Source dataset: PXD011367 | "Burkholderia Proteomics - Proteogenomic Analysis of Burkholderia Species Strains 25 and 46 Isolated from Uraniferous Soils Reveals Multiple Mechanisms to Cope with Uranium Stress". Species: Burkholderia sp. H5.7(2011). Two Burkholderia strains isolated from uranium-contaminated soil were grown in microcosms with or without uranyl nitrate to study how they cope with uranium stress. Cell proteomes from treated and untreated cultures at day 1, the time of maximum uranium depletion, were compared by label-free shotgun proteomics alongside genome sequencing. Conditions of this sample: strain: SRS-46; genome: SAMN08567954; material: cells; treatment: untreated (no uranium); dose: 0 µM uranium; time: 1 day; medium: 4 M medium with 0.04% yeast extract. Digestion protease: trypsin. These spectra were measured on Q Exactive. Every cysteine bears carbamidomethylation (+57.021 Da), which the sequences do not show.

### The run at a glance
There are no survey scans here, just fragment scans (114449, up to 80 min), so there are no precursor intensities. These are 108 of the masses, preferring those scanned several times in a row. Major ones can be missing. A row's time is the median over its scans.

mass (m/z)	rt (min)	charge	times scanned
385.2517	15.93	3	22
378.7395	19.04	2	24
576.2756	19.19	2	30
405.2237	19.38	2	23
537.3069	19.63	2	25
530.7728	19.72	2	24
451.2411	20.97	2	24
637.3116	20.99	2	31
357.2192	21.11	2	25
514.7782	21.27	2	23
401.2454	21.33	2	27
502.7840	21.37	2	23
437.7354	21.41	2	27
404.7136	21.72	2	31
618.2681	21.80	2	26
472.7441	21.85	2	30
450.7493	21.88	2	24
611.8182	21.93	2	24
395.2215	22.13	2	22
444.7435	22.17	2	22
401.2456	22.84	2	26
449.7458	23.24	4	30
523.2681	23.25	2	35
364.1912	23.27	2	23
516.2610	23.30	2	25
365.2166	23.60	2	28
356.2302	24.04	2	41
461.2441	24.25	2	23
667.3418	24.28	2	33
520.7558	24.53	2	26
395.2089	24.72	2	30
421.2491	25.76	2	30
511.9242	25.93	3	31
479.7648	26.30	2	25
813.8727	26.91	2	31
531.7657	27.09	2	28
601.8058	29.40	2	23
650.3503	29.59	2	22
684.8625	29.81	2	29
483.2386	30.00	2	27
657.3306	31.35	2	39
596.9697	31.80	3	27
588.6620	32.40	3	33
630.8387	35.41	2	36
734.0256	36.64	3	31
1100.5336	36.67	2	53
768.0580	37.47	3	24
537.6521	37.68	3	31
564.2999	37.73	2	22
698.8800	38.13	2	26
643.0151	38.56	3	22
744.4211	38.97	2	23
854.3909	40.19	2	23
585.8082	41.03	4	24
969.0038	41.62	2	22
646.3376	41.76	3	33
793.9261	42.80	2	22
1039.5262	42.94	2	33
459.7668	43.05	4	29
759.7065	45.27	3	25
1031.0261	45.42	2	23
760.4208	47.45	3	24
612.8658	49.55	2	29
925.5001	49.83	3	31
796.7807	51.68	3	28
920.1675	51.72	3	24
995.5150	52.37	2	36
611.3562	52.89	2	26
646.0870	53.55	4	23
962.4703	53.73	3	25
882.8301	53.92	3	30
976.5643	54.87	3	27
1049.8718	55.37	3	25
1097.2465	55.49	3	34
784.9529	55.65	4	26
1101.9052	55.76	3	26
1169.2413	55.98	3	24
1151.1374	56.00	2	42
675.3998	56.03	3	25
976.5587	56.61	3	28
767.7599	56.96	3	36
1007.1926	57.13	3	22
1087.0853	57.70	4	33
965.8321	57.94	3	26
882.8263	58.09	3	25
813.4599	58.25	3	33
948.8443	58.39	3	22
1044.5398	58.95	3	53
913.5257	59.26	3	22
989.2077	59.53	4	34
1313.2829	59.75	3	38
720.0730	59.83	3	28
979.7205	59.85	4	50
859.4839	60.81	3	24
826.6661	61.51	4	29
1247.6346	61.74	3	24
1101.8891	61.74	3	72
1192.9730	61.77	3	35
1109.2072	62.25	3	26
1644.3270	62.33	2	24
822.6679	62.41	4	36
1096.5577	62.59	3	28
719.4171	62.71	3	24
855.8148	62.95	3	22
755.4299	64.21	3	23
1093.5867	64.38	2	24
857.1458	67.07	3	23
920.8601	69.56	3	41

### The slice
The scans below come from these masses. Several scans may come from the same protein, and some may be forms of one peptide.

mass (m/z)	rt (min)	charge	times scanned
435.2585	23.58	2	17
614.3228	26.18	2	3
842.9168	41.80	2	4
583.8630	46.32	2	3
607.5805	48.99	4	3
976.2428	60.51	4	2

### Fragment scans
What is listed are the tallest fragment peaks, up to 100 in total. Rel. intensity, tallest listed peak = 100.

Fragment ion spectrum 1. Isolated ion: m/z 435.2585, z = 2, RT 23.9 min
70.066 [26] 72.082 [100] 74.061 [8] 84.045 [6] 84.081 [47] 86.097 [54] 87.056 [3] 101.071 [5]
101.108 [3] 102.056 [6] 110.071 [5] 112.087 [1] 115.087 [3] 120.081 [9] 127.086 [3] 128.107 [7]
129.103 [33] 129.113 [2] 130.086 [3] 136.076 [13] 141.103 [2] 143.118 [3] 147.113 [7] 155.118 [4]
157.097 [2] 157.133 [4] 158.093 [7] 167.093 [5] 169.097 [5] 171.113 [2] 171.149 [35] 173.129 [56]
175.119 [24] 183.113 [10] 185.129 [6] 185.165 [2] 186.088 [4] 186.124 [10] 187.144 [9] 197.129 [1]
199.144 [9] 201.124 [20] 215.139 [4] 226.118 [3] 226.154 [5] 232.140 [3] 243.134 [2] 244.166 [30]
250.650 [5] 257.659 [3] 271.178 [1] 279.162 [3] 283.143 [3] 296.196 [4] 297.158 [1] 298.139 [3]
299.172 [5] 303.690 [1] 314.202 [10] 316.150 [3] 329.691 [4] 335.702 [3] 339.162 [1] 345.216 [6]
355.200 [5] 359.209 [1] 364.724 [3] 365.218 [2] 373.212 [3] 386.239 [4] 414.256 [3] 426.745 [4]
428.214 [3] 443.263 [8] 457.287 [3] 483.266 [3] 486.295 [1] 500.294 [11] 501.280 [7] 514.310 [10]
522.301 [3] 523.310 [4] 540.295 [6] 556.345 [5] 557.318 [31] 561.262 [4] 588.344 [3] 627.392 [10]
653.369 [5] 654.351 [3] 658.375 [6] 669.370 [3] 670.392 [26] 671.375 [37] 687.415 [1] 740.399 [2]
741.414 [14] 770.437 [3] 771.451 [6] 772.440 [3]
Peptide matches:
1. VVNALEPK (secure)
Source protein: Glycerol-3-phosphate ABC transporter ATP-binding protein (WK57_01840, A0AA40R9Y1, Burkholderia ubonensis)
Marked peaks:
ion	m/z
Imm-P	70.066
Imm-V	72.082
Imm-E-H2O	84.045
Imm-K-NH3	84.081
Imm-L/I	86.097
Imm-N	87.056
Imm-K	101.108
Imm-E	102.056
y1-H2O	129.103
y1-NH3	130.086
y1	147.113
a2	171.149
b2	199.144
y2-H2O	226.154
y2	244.166
internal-NAL	299.172
y3-H2O	355.200
y3	373.212
precursor-NH3 2+	426.745
internal-NALE	428.214
y4	486.295
y5-NH3	540.295
y6-H2O	653.369
y6-NH3	654.351
y6	671.375
y7	770.437
Probable second peptide in the scan: TVDIGPAAK, 2+, precursor 436.25. Ions: b2 201.124, b3 316.150, y4 386.239, y5 443.263, y6 556.345

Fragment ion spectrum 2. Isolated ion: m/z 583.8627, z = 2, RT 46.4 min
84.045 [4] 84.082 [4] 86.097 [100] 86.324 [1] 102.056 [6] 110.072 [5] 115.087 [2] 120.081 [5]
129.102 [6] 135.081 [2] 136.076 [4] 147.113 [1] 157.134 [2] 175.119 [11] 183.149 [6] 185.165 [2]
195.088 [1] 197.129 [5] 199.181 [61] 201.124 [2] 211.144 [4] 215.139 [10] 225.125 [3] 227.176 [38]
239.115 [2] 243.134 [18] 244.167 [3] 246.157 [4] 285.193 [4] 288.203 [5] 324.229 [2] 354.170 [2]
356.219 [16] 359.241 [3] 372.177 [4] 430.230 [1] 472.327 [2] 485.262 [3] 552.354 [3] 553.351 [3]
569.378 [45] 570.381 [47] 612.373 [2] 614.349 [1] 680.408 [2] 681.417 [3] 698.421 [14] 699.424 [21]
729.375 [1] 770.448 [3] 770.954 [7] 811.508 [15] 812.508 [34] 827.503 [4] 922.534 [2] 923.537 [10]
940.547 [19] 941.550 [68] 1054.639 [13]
Peptide matches:
1. ILELEPLLAR (secure)
Source protein: Glycerol-3-phosphate ABC transporter ATP-binding protein (WK57_01840, A0AA40R9Y1, Burkholderia ubonensis)
Marked peaks:
ion	m/z
Imm-E-H2O	84.045
Imm-L/I	86.097
Imm-E	102.056
y1	175.119
internal-PL-CO	183.149
a2	199.181
internal-PL	211.144
internal-LE-CO	215.139
internal-LE-H2O	225.125
b2	227.176
internal-LE	243.134
y2	246.157
y5 2+	285.193
internal-PLL	324.229
b3	356.219
y3	359.241
internal-ELE	372.177
y4	472.327
internal-LELE	485.262
y5-NH3	552.354
y5	569.378
y6-H2O	680.408
y6	698.421
y7	811.508
y8-H2O	922.534
y8	940.547

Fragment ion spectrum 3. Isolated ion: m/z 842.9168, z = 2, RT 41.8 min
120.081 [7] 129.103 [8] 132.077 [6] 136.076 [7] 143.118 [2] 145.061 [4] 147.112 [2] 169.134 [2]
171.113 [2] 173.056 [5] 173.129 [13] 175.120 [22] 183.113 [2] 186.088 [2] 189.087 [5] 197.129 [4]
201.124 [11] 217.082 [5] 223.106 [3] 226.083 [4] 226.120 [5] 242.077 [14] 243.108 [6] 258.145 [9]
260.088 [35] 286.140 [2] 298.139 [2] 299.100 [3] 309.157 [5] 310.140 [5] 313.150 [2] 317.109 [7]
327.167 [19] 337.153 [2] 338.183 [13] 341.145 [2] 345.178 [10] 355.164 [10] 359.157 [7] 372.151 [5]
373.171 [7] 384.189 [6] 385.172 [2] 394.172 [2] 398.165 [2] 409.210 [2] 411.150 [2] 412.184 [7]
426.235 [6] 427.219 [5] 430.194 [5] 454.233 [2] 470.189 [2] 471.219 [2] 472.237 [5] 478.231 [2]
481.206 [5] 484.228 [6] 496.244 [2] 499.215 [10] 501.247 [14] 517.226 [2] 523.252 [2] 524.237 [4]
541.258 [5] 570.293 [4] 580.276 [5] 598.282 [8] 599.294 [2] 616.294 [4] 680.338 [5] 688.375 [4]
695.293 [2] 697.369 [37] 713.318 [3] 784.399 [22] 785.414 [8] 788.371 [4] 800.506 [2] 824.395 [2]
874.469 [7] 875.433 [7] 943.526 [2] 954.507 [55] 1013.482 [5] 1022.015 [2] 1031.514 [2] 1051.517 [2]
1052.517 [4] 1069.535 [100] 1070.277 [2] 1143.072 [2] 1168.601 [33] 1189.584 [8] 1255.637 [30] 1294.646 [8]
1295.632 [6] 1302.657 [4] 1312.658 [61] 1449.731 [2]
Peptide matches:
1. GDSLGSVDIGSPVYYR (secure)
Source protein: Mammalian cell entry protein (WS90_22070, A0A103ZCS0, Burkholderia cepacia)
Marked peaks:
ion	m/z
Imm-Y	136.076
internal-LG-CO	143.118
a2	145.061
internal-PV-CO	169.134
internal-LG	171.113
b2	173.056
internal-SL-CO	173.129
y1	175.120
internal-SL-H2O	183.113
internal-PV	197.129
internal-SL	201.124
b3-H2O	242.077
internal-SLG	258.145
b3	260.088
internal-DIG	286.140
y2	338.183
a4	345.178
b4-H2O	355.164
internal-GSVD	359.157
b4	373.171
b5-H2O	412.184
b5	430.194
b6-H2O	499.215
y3	501.247
b6	517.226
internal-PVYY	523.252
b7-H2O	598.282
b7	616.294
y5-NH3	680.338
y5	697.369
b8-H2O	713.318
y6	784.399
y7-NH3	824.395
y8	954.507
y9-H2O	1051.517
y9	1069.535
y10	1168.601
y11	1255.637
y12-H2O	1294.646
y12-NH3	1295.632
y12	1312.658

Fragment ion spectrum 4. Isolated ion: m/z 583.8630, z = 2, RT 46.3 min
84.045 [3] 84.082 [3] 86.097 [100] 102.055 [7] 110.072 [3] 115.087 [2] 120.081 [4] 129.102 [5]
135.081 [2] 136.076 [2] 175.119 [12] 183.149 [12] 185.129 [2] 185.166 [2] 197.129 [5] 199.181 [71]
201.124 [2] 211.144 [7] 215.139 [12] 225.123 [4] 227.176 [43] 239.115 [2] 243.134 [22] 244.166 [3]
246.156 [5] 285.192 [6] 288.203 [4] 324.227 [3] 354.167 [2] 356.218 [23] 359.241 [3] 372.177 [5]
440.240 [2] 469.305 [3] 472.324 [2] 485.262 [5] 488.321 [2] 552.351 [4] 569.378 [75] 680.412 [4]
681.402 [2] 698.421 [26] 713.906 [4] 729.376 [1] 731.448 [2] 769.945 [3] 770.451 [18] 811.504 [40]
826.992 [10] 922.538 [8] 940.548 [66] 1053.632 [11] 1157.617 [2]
The same precursor as scan 2 and at about the same time. The peaks in common include scan 2's y2, y3, y4, y5, y5 2+, y6, y7 and y8.
Peptide matches:
1. ILELEPLLAR (secure)
Source protein: Glycerol-3-phosphate ABC transporter ATP-binding protein (WK57_01840, A0AA40R9Y1, Burkholderia ubonensis)
Marked peaks:
ion	m/z
Imm-E-H2O	84.045
Imm-L/I	86.097
Imm-E	102.055
y1	175.119
internal-PL-CO	183.149
internal-LA	185.129
a2	199.181
internal-PL	211.144
internal-LE-CO	215.139
internal-LE-H2O	225.123
b2	227.176
internal-LE	243.134
y2	246.156
y5 2+	285.192
internal-PLL	324.227
internal-ELE-H2O	354.167
b3	356.218
y3	359.241
internal-ELE	372.177
b4	469.305
y4	472.324
internal-LELE	485.262
y5-NH3	552.351
y5	569.378
y6-H2O	680.412
y6	698.421
y7	811.504
y8-H2O	922.538
y8	940.548
y9	1053.632

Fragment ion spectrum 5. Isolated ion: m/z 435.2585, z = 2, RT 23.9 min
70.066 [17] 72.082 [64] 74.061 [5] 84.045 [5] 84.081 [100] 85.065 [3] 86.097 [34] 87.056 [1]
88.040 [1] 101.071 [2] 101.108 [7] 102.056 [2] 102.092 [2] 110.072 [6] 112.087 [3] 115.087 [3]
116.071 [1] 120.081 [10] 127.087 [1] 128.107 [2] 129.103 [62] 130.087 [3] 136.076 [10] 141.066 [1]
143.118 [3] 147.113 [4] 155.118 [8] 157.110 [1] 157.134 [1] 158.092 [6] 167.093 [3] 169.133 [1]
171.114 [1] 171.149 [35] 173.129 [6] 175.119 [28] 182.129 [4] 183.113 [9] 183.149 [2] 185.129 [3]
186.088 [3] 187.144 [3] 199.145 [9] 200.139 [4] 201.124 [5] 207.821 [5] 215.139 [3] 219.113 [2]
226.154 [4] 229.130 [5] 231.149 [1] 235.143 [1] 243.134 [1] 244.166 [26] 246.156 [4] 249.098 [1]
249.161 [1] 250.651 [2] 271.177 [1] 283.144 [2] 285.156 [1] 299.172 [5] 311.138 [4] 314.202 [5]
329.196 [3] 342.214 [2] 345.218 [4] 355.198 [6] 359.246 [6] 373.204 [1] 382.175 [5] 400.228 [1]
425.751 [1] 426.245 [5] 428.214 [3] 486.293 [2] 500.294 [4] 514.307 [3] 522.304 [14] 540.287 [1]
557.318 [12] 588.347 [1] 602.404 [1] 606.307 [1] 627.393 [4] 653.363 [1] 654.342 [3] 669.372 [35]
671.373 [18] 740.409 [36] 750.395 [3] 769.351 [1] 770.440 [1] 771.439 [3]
Same precursor as scan 1 and at about the same time. Shared peaks include scan 1's b2, y1, y2, y4, y6 and y7.
Peptide matches:
1. VVNALEPK (secure)
Source protein: Glycerol-3-phosphate ABC transporter ATP-binding protein (WK57_01840, A0AA40R9Y1, Burkholderia ubonensis)
Marked peaks:
ion	m/z
Imm-P	70.066
Imm-V	72.082
Imm-E-H2O	84.045
Imm-K-NH3	84.081
Imm-L/I	86.097
Imm-N	87.056
Imm-K	101.108
Imm-E	102.056
y1-H2O	129.103
y1-NH3	130.087
y1	147.113
a2	171.149
b2	199.145
y2-H2O	226.154
y2	244.166
internal-VNA	285.156
internal-NAL	299.172
y3-H2O	355.198
internal-NALE	428.214
y4	486.293
y6-H2O	653.363
y6-NH3	654.342
y6	671.373
y7	770.440

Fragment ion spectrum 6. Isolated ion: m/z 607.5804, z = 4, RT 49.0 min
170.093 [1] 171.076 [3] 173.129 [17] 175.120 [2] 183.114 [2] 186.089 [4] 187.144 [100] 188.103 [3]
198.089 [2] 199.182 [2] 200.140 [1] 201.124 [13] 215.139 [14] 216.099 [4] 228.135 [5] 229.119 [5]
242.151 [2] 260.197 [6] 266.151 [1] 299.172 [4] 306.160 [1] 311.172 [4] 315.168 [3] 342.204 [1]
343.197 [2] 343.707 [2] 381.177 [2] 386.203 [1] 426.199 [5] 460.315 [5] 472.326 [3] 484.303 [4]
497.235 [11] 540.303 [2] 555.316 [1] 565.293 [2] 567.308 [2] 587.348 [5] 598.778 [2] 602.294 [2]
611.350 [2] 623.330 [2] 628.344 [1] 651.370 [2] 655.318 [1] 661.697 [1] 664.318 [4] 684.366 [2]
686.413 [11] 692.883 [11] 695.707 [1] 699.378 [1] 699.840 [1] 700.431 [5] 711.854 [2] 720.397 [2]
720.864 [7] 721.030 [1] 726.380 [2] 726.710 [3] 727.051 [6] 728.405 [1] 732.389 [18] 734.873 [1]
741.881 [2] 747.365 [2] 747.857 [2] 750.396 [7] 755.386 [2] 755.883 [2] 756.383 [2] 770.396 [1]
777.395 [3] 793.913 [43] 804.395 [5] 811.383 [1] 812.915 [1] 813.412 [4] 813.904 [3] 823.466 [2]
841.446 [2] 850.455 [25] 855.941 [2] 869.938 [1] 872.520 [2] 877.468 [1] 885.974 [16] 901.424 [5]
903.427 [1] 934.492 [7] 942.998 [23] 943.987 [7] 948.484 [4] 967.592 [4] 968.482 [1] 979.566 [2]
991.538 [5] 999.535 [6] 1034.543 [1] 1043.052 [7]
Peptide matches:
1. TLQSLNALSDYLERHPESLLK (secure)
Source protein: a variant or close relative of Mammalian cell entry protein (WS90_22070, A0A103ZCS0, Burkholderia cepacia)
Marked peaks:
ion	m/z
internal-SL-CO	173.129
internal-SL-H2O	183.114
internal-NA	186.089
y3 2+	187.144
internal-QS-CO	188.103
internal-QS-H2O	198.089
internal-LN-CO	200.140
internal-SL	201.124
b2	215.139
internal-QS	216.099
internal-LN	228.135
internal-LQ	242.151
y2	260.197
internal-LNA	299.172
internal-SLN	315.168
b3	343.197
y6 2+	343.707
internal-SLNA	386.203
y4	460.315
internal-PESLL	540.303
y14 3+	567.308
y10 2+	611.350
y11-NH3 2+	684.366
y6	686.413
y11 2+	692.883
y18 3+	695.707
y12-NH3 2+	741.881
y12 2+	750.396
y13 2+	793.913
y7	823.466
y14-H2O 2+	841.446
y14 2+	850.455
y15-NH3 2+	877.468
y15 2+	885.974
y16-NH3 2+	934.492
y16 2+	942.998
y8	979.566
y17 2+	999.535
y18-NH3 2+	1034.543
y18 2+	1043.052

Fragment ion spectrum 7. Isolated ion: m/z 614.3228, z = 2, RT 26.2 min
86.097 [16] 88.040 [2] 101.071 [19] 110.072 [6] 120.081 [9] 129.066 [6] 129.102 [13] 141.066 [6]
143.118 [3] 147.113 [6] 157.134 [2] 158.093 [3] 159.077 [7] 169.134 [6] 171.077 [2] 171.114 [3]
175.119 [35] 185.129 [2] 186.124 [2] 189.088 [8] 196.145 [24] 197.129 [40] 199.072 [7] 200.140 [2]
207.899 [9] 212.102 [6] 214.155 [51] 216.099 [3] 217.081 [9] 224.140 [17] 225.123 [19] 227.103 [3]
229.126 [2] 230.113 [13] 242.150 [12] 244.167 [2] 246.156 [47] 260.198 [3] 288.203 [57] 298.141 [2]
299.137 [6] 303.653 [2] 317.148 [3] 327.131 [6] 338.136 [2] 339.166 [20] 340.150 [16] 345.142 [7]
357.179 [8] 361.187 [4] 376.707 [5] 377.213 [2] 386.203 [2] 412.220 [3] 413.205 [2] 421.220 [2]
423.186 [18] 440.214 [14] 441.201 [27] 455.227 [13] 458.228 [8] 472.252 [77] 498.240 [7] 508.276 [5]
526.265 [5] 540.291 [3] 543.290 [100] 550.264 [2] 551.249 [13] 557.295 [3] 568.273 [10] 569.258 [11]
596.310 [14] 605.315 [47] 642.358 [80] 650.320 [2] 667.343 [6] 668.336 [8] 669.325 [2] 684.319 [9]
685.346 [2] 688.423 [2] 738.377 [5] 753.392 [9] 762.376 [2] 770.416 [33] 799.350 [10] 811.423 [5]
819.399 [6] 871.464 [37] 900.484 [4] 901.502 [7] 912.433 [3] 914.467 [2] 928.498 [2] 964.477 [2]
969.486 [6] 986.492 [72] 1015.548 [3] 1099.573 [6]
Peptide matches:
1. QLDTQVAPEAR (secure)
Source protein: Mammalian cell entry protein (WS90_22070, A0A103ZCS0, Burkholderia cepacia)
Marked peaks:
ion	m/z
Imm-L/I	86.097
Imm-D	88.040
a1	101.071
internal-VA-CO	143.118
y1-NH3	158.093
internal-VA	171.114
y1	175.119
internal-DT-CO	189.088
internal-DT-H2O	199.072
internal-TQ-H2O	212.102
a2	214.155
internal-DT	217.081
b2-H2O	224.140
b2-NH3	225.123
internal-PE	227.103
internal-TQ	230.113
b2	242.150
y2	246.156
internal-APE	298.141
internal-DTQ-H2O	327.131
b3-H2O	339.166
b3-NH3	340.150
internal-DTQ	345.142
b3	357.179
y7-H2O 2+	376.707
b4-H2O	440.214
b4-NH3	441.201
y4-NH3	455.227
b4	458.228
y4	472.252
y5-NH3	526.265
y5	543.290
b5-H2O	568.273
b5-NH3	569.258
precursor-H2O 2+	605.315
y6	642.358
b6-H2O	667.343
b6	685.346
b7-H2O	738.377
y7-NH3	753.392
y7	770.416
y8	871.464
b9-H2O	964.477
y9	986.492
y10	1099.573

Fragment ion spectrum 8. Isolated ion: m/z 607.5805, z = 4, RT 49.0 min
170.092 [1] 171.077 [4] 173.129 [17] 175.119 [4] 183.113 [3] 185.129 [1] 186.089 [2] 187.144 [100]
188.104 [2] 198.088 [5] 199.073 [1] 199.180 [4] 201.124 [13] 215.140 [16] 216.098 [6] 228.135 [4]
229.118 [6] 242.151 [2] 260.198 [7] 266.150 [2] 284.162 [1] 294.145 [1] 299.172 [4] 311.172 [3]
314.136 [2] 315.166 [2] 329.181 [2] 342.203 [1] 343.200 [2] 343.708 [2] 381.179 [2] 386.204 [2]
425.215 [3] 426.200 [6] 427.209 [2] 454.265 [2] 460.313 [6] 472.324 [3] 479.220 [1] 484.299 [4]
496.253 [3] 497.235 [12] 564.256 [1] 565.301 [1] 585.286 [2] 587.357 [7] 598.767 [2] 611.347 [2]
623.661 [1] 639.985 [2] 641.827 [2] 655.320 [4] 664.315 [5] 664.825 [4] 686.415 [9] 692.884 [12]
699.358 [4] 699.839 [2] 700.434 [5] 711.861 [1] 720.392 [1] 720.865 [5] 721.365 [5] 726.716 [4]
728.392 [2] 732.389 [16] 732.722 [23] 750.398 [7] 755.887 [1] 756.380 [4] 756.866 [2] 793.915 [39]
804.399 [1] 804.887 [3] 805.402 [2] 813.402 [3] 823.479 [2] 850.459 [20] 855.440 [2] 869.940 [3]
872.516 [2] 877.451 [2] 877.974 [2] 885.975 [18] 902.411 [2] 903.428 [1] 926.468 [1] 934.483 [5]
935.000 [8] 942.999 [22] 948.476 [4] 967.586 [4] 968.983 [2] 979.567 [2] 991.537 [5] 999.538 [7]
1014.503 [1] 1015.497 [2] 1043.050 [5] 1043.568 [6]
Same precursor as scan 6 and at about the same time. The peaks in common include that scan's y11 2+, y12 2+, y13 2+, y14 2+, y15 2+, y16 2+, y17 2+ and y18 2+.
Peptide matches:
1. TLQSLNALSDYLERHPESLLK (secure)
Source protein: a variant or close relative of Mammalian cell entry protein (WS90_22070, A0A103ZCS0, Burkholderia cepacia)
Marked peaks:
ion	m/z
internal-SL-CO	173.129
internal-SL-H2O	183.113
internal-AL	185.129
internal-NA	186.089
y3 2+	187.144
internal-QS-CO	188.104
internal-QS-H2O	198.088
internal-SL	201.124
b2	215.140
internal-QS	216.098
internal-LN	228.135
internal-LQ	242.151
y2	260.198
internal-LNA	299.172
internal-LQS-H2O	311.172
internal-PES	314.136
internal-SLN	315.166
internal-LQS	329.181
b3	343.200
y6 2+	343.708
internal-SLNA	386.204
y4	460.313
y10 2+	611.347
y6	686.415
y11 2+	692.884
b7	728.392
y12 2+	750.398
y13 2+	793.915
y7	823.479
y14 2+	850.459
y15-NH3 2+	877.451
y15 2+	885.975
y16-NH3 2+	934.483
y16 2+	942.999
y8	979.567
y17 2+	999.538
y18 2+	1043.050

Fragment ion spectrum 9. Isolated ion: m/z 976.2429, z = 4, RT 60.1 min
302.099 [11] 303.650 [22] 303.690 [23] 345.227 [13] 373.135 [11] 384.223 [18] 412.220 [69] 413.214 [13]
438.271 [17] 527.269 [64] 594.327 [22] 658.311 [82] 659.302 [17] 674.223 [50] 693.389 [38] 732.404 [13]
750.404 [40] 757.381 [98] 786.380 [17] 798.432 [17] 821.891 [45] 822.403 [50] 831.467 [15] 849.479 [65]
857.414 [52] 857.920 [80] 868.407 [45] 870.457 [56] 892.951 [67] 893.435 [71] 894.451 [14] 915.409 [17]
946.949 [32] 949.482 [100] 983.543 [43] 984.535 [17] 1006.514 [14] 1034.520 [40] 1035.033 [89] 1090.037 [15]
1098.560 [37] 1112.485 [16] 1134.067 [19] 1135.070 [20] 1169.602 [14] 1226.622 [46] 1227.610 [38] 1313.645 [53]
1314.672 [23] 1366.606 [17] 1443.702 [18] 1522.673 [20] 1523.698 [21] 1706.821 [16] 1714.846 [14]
Peptide matches: no peptide assigned

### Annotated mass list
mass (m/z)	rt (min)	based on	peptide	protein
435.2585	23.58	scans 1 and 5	VVNALEPK	Glycerol-3-phosphate ABC transporter ATP-binding protein (A0AA40R9Y1)
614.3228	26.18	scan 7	QLDTQVAPEAR	Mammalian cell entry protein (A0A103ZCS0)
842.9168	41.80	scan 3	GDSLGSVDIGSPVYYR	Mammalian cell entry protein (A0A103ZCS0)
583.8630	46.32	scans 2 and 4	ILELEPLLAR	Glycerol-3-phosphate ABC transporter ATP-binding protein (A0AA40R9Y1)
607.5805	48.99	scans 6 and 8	TLQSLNALSDYLERHPESLLK	a variant or close relative of Mammalian cell entry protein (A0A103ZCS0)
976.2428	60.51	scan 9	not assigned	-

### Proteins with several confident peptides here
- Scans 1, 2, 4 and 5: 2 peptides of Glycerol-3-phosphate ABC transporter ATP-binding protein (WK57_01840, A0AA40R9Y1, Burkholderia ubonensis). These scans cover residues 67-74 and 121-130 of its 361 residues.
- Scans 3, 6, 7 and 8: 3 peptides of Mammalian cell entry protein (WS90_22070, A0A103ZCS0, Burkholderia cepacia) or of its close relatives.